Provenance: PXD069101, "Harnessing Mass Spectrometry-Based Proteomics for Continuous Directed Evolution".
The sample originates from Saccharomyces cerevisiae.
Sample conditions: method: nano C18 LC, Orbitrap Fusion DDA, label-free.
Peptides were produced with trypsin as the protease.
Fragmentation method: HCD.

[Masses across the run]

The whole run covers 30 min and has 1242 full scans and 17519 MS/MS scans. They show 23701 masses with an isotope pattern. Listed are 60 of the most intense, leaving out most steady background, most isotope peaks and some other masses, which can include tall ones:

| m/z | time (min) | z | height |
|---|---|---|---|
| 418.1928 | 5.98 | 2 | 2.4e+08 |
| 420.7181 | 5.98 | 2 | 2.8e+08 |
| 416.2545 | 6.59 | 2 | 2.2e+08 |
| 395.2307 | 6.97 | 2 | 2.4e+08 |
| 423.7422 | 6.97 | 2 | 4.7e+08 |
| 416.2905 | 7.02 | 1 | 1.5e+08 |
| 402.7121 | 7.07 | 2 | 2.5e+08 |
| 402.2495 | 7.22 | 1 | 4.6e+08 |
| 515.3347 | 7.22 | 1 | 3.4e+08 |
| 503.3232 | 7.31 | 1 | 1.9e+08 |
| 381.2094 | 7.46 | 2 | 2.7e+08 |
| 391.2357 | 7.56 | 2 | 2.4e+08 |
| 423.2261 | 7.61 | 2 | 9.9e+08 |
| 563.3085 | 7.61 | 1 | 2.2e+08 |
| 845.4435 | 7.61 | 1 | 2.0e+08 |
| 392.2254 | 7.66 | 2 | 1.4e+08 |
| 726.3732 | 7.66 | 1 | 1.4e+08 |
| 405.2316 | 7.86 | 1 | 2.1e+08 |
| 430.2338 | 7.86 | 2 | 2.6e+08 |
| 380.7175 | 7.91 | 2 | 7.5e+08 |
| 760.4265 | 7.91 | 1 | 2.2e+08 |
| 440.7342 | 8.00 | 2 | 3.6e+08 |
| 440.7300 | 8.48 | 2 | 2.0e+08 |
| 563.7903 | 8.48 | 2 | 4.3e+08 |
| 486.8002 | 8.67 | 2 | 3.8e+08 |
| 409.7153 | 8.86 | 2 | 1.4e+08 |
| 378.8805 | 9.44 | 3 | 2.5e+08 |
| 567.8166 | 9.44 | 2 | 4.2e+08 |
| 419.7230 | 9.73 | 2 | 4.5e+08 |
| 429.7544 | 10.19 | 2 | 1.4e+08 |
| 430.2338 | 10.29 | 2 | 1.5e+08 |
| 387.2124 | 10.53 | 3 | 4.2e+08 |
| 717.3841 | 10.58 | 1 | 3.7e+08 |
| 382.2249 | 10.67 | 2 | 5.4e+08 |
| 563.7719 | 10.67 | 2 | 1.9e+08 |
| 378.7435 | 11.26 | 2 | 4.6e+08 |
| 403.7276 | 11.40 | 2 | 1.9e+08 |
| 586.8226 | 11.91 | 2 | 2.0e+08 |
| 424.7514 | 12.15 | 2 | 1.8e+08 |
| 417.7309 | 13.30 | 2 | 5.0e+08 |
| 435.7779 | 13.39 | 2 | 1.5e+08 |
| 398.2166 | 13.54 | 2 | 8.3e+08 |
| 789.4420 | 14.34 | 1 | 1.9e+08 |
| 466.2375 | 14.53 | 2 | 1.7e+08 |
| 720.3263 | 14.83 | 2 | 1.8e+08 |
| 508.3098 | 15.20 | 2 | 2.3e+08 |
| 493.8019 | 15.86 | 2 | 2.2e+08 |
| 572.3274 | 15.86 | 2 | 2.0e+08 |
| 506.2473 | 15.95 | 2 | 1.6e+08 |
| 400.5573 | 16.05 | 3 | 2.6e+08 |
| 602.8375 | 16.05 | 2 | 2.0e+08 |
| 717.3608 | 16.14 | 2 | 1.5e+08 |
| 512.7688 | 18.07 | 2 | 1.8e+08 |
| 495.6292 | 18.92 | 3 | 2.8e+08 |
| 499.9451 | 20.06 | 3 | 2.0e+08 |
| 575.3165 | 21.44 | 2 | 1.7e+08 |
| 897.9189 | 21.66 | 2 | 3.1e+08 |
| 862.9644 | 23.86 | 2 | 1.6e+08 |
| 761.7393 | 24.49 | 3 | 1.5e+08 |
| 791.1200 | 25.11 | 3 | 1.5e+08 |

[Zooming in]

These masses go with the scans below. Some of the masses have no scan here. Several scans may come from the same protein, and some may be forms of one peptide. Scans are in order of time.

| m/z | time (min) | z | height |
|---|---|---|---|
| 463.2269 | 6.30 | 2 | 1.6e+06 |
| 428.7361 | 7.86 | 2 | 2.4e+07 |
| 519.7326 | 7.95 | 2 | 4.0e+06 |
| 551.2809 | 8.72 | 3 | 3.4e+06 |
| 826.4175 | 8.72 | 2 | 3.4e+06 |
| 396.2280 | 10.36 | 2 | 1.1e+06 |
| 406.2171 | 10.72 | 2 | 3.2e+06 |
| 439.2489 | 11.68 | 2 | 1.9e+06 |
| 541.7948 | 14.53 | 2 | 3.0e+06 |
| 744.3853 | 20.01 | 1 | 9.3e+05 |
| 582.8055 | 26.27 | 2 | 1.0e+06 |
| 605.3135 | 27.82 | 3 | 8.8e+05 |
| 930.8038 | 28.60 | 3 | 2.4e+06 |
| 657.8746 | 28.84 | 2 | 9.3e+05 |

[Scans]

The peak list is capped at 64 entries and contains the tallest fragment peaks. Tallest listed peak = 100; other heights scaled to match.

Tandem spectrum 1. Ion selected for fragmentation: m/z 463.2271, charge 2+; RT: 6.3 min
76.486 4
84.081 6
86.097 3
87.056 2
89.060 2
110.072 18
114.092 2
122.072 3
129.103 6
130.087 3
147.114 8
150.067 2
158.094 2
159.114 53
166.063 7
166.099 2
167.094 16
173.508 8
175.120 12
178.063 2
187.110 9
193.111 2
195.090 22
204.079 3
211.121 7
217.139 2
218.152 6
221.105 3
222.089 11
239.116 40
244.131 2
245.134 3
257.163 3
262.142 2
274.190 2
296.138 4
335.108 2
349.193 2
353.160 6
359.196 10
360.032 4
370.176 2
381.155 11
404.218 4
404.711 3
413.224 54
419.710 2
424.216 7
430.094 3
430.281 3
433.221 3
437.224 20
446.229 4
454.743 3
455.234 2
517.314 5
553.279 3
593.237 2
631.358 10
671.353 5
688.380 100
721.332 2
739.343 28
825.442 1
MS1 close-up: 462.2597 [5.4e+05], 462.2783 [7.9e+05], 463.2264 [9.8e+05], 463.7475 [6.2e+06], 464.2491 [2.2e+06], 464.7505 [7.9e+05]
Labelled peaks: no assignments
Assignment: no confident match

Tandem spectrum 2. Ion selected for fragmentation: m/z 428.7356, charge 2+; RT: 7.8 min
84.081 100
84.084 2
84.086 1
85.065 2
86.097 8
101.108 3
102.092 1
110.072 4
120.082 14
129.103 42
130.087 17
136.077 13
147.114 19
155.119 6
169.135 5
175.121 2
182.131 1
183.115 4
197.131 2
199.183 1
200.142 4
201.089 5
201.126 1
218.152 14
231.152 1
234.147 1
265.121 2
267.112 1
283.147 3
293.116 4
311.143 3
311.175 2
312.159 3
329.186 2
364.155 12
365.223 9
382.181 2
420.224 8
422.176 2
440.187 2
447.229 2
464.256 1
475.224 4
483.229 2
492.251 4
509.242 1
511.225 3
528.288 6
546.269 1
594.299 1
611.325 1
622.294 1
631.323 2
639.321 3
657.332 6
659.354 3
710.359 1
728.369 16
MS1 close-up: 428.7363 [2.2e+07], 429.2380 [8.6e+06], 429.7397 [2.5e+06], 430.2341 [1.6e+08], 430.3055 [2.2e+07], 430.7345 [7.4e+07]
Labelled peaks: 147.114 = y1 +K, 218.152 = y2 +A, 365.223 = y3 +F, 528.288 = y4 +Y, 657.332 = y5 +E, 728.369 = y6 +A, 200.142 = b2 +KA, 329.186 = b3 +E, 492.251 = b4 +Y, 639.321 = b5 +F, 710.359 = b6 +A, 129.103 = y1-H2O, 130.087 = y1-NH3, 201.126 = y2-NH3, 182.131 = b2-H2O, 183.115 = b2-NH3, 311.175 = b3-H2O, 312.159 = b3-NH3, 475.224 = b4-NH3, 622.294 = b5-NH3, 101.108 = a1, 464.256 = a4, 611.325 = a5, 420.224 = precursor-NH3²⁺, 201.089 = internal-AE, 265.121 = internal-EY-CO, 283.147 = internal-YF-CO, 293.116 = internal-EY, 311.143 = internal-YF, 364.155 = internal-AEY, 382.181 = internal-YFA, 422.176 = internal-EYF-H2O, 440.187 = internal-EYF, 511.225 = internal-AEYF, 84.081 = imm. K-NH3, 120.082 = imm. F, 136.077 = imm. Y
Assignment: KAEYFAK
P(correct): 99%
Could also be: nothing close
Source protein: Large ribosomal subunit protein uL10 (RPP0, P05317)

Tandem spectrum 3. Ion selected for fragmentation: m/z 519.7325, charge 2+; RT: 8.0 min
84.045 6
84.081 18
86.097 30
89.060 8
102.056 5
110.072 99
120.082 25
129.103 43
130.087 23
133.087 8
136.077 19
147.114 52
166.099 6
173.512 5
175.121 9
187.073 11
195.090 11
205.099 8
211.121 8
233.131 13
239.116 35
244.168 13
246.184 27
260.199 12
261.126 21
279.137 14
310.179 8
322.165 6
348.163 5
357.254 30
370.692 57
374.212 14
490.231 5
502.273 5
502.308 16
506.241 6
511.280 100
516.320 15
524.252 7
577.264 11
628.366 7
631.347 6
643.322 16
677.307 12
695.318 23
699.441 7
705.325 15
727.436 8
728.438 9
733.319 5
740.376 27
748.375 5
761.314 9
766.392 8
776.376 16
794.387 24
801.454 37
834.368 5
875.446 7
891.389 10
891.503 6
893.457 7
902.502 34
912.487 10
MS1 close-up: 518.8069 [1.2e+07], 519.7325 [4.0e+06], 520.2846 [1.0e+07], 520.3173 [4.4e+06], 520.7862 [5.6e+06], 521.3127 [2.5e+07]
Labelled peaks: 175.121 = y1 +R, 490.231 = y4 +GEE, 577.264 = y5 +S, 705.325 = y7 +GA, 834.368 = y8 +E, 891.389 = y9 +G, 205.099 = b2 +FG, 84.045 = imm. E-H2O, 102.056 = imm. E, 120.082 = imm. F
Assignment: FGEGASGEER
P(correct): 90%
Could also be: nothing close
Source protein: Proteasome subunit alpha type-5 (PUP2, P32379)

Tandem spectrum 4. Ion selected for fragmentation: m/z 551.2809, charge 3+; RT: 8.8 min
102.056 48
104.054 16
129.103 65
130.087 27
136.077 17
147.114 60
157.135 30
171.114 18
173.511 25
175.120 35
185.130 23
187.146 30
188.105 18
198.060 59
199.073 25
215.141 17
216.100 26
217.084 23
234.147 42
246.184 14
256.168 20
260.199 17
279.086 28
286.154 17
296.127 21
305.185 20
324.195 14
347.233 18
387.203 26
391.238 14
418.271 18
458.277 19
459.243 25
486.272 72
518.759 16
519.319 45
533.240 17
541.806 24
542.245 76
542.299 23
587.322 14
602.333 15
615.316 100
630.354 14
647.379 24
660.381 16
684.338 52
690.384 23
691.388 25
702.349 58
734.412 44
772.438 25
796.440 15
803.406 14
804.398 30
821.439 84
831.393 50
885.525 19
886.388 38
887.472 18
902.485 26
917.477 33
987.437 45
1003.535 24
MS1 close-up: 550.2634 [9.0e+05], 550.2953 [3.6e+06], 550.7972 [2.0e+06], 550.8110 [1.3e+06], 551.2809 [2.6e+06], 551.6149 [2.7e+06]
Labelled peaks: 147.114 = y1 +K, 234.147 = y2 +S, 347.233 = y3 +L, 418.271 = y4 +A, 519.319 = y5 +T, 647.379 = y6 +Q, 324.195 = y6²⁺, 734.412 = y7 +S, 821.439 = y8 +S, 286.154 = b2 +RE, 387.203 = b3 +T, 486.272 = b4 +V, 615.316 = b5 +E, 702.349 = b6 +S, 831.393 = b7 +E, 129.103 = y1-H2O, 130.087 = y1-NH3, 630.354 = y6-NH3, 684.338 = b6-H2O, 458.277 = a4, 587.322 = a5, 157.135 = internal-AL-CO, 185.130 = internal-AL, 188.105 = internal-SQ-CO, 199.073 = internal-ES-H2O, 216.100 = internal-SQ, 217.084 = internal-ES, 102.056 = imm. E
Assignment: RETVESESSQTALSK
P(correct): 99%
Could also be: nothing close
Source protein: Elongation factor 2 (EFT1, P32324)

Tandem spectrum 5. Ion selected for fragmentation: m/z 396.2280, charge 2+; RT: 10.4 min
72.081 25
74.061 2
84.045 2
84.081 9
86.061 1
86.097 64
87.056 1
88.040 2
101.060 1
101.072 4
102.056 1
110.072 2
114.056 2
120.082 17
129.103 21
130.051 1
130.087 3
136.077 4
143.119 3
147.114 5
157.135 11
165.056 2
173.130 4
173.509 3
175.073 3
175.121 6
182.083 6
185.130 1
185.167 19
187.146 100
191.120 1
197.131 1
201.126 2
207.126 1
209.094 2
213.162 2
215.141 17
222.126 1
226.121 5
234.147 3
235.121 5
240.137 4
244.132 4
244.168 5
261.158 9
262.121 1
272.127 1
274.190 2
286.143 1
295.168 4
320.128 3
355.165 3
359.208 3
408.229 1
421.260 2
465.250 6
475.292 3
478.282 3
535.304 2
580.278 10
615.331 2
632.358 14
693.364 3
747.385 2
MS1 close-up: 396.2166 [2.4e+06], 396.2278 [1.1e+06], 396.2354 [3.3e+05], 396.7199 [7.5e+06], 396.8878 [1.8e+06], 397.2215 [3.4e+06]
Labelled peaks: 147.114 = y1 +K, 244.168 = y2 +P, 478.282 = y4 +PH, 114.056 = b1 +[+42.0106]-A, 129.103 = y1-H2O, 130.087 = y1-NH3, 86.061 = a1, 84.081 = imm. K-NH3, 86.097 = imm. L/I, 110.072 = imm. H
Assignment: [+42.0106]-ASLPHPK
P(correct): 95%
Could also be: nothing close
Source protein: Large ribosomal subunit protein eL32 (RPL32, P38061)

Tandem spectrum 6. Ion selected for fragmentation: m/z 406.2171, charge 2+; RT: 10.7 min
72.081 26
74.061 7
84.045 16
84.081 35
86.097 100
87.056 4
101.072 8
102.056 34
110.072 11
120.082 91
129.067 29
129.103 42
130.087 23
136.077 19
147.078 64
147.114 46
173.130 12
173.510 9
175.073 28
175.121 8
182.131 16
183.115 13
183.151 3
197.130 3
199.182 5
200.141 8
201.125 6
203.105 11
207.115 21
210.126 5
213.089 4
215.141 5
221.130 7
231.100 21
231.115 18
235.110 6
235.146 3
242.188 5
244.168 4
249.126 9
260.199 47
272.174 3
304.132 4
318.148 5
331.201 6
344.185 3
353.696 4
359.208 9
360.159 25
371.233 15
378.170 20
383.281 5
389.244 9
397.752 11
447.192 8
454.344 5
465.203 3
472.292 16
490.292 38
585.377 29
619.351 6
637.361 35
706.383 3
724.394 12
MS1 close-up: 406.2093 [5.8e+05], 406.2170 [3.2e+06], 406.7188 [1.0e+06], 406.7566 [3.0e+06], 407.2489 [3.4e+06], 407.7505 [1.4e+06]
Labelled peaks: 147.114 = y1 +K, 260.199 = y2 +I, 389.244 = y3 +E, 490.292 = y4 +T, 637.361 = y5 +F, 724.394 = y6 +S, 175.073 = b2 +SS, 129.103 = y1-H2O, 130.087 = y1-NH3, 242.188 = y2-H2O, 371.233 = y3-H2O, 619.351 = y5-H2O, 706.383 = y6-H2O, 353.696 = y6-H2O²⁺, 304.132 = b3-H2O, 147.078 = a2, 203.105 = internal-TE-CO, 207.115 = internal-SF-CO, 213.089 = internal-TE-H2O, 221.130 = internal-FT-CO, 231.100 = internal-TE, 231.115 = internal-FT-H2O, 235.110 = internal-SF, 249.126 = internal-FT, 344.185 = internal-TEI, 360.159 = internal-FTE-H2O, 378.170 = internal-FTE, 465.203 = internal-SFTE, 74.061 = imm. T, 84.045 = imm. E-H2O, 84.081 = imm. K-NH3, 86.097 = imm. L/I, 102.056 = imm. E, 120.082 = imm. F
Assignment: SSFTEIK
P(correct): 99%
Could also be: nothing close
Source protein: Hsp90 co-chaperone AHA1 (AHA1, Q12449)

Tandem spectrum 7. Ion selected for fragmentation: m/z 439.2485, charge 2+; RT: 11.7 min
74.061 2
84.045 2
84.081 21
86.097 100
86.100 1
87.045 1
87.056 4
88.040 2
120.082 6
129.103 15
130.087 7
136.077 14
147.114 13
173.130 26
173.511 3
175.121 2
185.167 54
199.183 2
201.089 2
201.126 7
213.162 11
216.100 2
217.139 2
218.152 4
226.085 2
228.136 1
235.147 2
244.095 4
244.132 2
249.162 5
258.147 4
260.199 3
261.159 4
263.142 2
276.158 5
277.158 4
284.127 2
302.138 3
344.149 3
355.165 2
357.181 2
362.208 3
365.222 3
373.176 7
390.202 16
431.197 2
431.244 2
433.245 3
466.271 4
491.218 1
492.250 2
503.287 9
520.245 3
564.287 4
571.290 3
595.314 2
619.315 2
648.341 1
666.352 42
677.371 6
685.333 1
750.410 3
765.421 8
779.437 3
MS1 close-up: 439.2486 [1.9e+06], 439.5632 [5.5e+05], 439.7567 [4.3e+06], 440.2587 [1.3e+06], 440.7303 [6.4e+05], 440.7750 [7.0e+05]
Labelled peaks: 147.114 = y1 +K, 261.159 = y2 +N, 362.208 = y3 +T, 433.245 = y4 +A, 564.287 = y5 +M, 677.371 = y6 +L, 201.126 = b2 +SL, 129.103 = y1-H2O, 130.087 = y1-NH3, 244.132 = y2-NH3, 173.130 = a2, 74.061 = imm. T, 84.081 = imm. K-NH3, 86.097 = imm. L/I, 87.056 = imm. N
Assignment: SLLMATNK
P(correct): 99%
Could also be: nothing close
Source protein: Twinfilin-1 (TWF1, P53250)

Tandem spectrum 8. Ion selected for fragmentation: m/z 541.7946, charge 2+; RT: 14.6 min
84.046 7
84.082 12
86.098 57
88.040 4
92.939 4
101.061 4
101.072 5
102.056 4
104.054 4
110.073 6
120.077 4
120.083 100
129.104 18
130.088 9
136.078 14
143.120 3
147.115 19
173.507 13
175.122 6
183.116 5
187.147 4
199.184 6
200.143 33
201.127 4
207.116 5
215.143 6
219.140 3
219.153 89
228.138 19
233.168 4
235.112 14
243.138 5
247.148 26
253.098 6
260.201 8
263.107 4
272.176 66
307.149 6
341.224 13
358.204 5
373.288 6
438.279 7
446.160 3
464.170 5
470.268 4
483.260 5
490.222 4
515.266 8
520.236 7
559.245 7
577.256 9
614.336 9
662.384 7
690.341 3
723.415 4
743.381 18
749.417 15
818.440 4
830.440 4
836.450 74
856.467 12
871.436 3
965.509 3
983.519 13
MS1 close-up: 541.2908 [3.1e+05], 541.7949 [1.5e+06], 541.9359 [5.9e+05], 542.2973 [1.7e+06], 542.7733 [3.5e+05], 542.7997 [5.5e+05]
Labelled peaks: 147.115 = y1 +K, 260.201 = y2 +I, 373.288 = y3 +L, 662.384 = y6 +SSD, 749.417 = y7 +S, 836.450 = y8 +S, 983.519 = y9 +F, 247.148 = b2 +VF, 129.104 = y1-H2O, 130.088 = y1-NH3, 818.440 = y8-H2O, 965.509 = y9-H2O, 483.260 = y9-H2O²⁺, 219.153 = a2, 207.116 = internal-FS-CO, 235.112 = internal-FS, 84.082 = imm. K-NH3, 86.098 = imm. L/I, 88.040 = imm. D, 120.083 = imm. F
Assignment: VFSSSSDLIK
P(correct): 99%
Could also be: nothing close
Source protein: Enoyl-[acyl-carrier-protein] reductase, mitochondrial (ETR1, P38071)

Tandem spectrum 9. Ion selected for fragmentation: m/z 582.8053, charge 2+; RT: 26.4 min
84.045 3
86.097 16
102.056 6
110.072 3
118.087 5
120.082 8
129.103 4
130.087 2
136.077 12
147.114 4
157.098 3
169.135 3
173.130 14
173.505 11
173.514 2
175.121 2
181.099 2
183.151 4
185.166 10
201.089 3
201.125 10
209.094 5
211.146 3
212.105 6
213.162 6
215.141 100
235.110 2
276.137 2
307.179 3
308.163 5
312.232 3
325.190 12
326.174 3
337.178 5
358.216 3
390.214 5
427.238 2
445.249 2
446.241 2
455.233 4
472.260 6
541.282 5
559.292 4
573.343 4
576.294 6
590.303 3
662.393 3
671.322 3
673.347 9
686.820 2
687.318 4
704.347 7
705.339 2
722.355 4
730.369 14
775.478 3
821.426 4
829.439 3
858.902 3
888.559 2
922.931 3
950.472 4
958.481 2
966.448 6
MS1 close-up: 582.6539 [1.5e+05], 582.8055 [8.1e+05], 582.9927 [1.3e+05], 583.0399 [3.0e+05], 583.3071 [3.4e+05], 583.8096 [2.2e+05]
Labelled peaks: 118.087 = y1 +V, 215.141 = y2 +P, 212.105 = b2 +NP, 325.190 = b3 +L, 472.260 = b4 +F, 559.292 = b5 +S, 722.355 = b6 +Y, 821.426 = b7 +V, 950.472 = b8 +E, 326.174 = y3-H2O, 307.179 = b3-H2O, 308.163 = b3-NH3, 455.233 = b4-NH3, 541.282 = b5-H2O, 704.347 = b6-H2O, 183.151 = internal-PL-CO, 211.146 = internal-PL, 235.110 = internal-FS, 358.216 = internal-PLF, 445.249 = internal-PLFS, 84.045 = imm. E-H2O, 86.097 = imm. L/I, 102.056 = imm. E, 120.082 = imm. F, 136.077 = imm. Y
Assignment: NPLFSYVEPV
P(correct): 99%
Could also be: nothing close
Source protein: Large ribosomal subunit protein eL31A (RPL31A, P0C2H8) (or a close relative)

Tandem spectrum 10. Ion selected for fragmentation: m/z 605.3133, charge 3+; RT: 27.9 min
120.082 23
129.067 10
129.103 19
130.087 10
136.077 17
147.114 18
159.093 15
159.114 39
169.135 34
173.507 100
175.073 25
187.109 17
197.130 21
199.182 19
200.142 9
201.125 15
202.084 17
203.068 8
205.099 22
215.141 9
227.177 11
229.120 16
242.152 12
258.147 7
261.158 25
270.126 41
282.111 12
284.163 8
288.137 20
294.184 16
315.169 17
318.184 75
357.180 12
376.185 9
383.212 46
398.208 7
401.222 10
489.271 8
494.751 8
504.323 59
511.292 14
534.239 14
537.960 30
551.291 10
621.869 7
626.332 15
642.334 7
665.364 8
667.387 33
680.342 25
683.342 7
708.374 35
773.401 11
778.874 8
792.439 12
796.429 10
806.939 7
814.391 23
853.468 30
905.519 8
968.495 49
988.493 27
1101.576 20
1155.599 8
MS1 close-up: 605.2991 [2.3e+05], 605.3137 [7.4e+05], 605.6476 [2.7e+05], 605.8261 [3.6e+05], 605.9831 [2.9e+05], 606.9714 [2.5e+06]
Labelled peaks: 147.114 = y1 +K, 261.158 = y2 +N, 376.185 = y3 +D, 489.271 = y4 +I, 626.332 = y5 +H, 773.401 = y6 +F, 988.493 = y8 +SQ, 494.751 = y8²⁺, 1101.576 = y9 +L, 551.291 = y9²⁺, 708.374 = y12²⁺ +SNI, 537.960 = y14³⁺ +PV, 203.068 = b2 +DS, 129.103 = y1-H2O, 130.087 = y1-NH3, 282.111 = b3-H2O, 175.073 = a2, 284.163 = internal-SPV, 315.169 = internal-SNI, 398.208 = internal-PVSN, 511.292 = internal-PVSNI, 120.082 = imm. F
Assignment: DSPVSNILSQFHIDNK
P(correct): 99%
Could also be: nothing close
Source protein: Enolase-phosphatase E1 (UTR4, P32626)

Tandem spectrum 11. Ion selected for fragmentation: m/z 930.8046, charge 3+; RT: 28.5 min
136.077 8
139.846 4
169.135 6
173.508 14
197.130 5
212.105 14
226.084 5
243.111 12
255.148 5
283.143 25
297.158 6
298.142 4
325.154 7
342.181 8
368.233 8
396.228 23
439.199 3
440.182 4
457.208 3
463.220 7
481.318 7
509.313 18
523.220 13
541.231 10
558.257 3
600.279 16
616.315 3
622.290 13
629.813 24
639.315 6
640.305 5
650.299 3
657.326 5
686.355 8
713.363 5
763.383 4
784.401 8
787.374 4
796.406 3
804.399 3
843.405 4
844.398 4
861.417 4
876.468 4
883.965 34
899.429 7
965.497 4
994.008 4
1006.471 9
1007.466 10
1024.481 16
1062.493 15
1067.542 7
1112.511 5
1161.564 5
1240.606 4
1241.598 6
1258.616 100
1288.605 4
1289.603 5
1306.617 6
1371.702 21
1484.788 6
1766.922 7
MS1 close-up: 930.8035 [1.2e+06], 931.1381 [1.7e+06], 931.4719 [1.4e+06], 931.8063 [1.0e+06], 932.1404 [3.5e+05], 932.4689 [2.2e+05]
Labelled peaks: 463.220 = y4, 600.279 = y5 +H, 713.363 = y6 +I, 784.401 = y7 +A, 899.429 = y8 +D, 1062.493 = y9 +Y, 1161.564 = y10 +V, 1258.616 = y11 +P, 629.813 = y11²⁺, 1371.702 = y12 +L, 686.355 = y12²⁺, 1484.788 = y13 +I, 1766.922 = y17, 883.965 = y17²⁺, 965.497 = y18²⁺ +Y, 994.008 = y19²⁺ +G, 1067.542 = y20²⁺ +F, 243.111 = b2 +QN, 342.181 = b3 +V, 457.208 = b4 +D, 558.257 = b5 +T, 657.326 = b6 +V, 804.399 = b7 +F, 861.417 = b8 +G, 1024.481 = b9 +Y, 1306.617 = b13, 1240.606 = y11-H2O, 1241.598 = y11-NH3, 226.084 = b2-NH3, 325.154 = b3-NH3, 439.199 = b4-H2O, 440.182 = b4-NH3, 541.231 = b5-NH3, 639.315 = b6-H2O, 640.305 = b6-NH3, 787.374 = b7-NH3, 843.405 = b8-H2O, 844.398 = b8-NH3, 1006.471 = b9-H2O, 1288.605 = b13-H2O, 169.135 = internal-PV-CO, 197.130 = internal-PV, 212.105 = internal-PGG, 283.143 = internal-PGGA, 396.228 = internal-PGGAI, 509.313 = internal-PGGAIL, 136.077 = imm. Y, 1007.466 = b9-H2O 13C, 1289.603 = b13-H2O 13C
Assignment: QNVDTVFGYPGGAILPVYDAIHNSDK
P(correct): 99%
Could also be: nothing close
Source protein: Acetolactate synthase catalytic subunit, mitochondrial (ILV2, P07342)

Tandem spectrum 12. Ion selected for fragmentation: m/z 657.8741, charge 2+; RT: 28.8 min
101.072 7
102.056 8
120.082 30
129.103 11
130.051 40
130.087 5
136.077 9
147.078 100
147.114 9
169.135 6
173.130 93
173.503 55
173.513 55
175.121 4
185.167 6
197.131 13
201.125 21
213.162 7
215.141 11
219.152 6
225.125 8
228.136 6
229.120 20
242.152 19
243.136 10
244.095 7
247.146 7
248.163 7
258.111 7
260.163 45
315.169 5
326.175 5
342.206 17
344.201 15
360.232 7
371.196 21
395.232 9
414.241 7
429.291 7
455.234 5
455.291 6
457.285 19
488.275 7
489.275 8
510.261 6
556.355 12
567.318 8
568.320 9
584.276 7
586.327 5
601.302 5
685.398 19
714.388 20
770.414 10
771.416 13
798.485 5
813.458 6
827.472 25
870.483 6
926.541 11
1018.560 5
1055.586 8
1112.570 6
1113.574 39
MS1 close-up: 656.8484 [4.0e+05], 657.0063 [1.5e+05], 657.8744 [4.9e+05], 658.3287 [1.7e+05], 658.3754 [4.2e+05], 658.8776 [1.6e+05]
Labelled peaks: 147.078 = y1 +Q, 260.163 = y2 +I, 488.275 = y4 +VE, 242.152 = b2 +IQ, 371.196 = b3 +E, 567.318 = b5 +PV, 714.388 = b6 +F, 827.472 = b7 +L, 926.541 = b8 +V, 1055.586 = b9 +E, 130.051 = y1-NH3, 243.136 = y2-NH3, 225.125 = b2-NH3, 326.175 = internal-EPV, 342.206 = internal-LVE, 344.201 = internal-PVF, 360.232 = internal-VFL, 455.291 = internal-LVEI, 457.285 = internal-PVFL, 489.275 = internal-FLVE, 556.355 = internal-PVFLV, 685.398 = internal-PVFLVE, 101.072 = imm. Q, 102.056 = imm. E, 120.082 = imm. F
Assignment: IQEPVFLVEIQ
P(correct): 99%
Could also be: nothing close
Source protein: Elongation factor 2 (EFT1, P32324)

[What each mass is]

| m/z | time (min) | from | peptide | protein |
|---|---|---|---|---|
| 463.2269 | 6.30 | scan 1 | unlabelled | - |
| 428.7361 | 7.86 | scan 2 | KAEYFAK | RPP0 |
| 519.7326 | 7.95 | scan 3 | FGEGASGEER | PUP2 |
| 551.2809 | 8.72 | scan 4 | RETVESESSQTALSK | EFT1 |
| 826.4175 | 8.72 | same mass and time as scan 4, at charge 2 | RETVESESSQTALSK | EFT1 |
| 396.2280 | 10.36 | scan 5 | [+42.0106]-ASLPHPK | RPL32 |
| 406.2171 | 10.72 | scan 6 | SSFTEIK | AHA1 |
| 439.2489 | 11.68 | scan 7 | SLLMATNK | TWF1 |
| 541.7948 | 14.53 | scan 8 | VFSSSSDLIK | ETR1 |
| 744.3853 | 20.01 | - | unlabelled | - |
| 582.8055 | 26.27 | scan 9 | NPLFSYVEPV | RPL31A (or a close relative) |
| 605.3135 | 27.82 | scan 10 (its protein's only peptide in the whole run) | DSPVSNILSQFHIDNK | UTR4 (rests on one peptide) |
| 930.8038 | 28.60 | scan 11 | QNVDTVFGYPGGAILPVYDAIHNSDK | ILV2 |
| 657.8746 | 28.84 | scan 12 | IQEPVFLVEIQ | EFT1 |

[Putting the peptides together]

- Scans 4 and 12: 2 peptides of Elongation factor 2 (EFT1, P32324). These scans cover residues 564-578 and 724-734 of its 842 residues.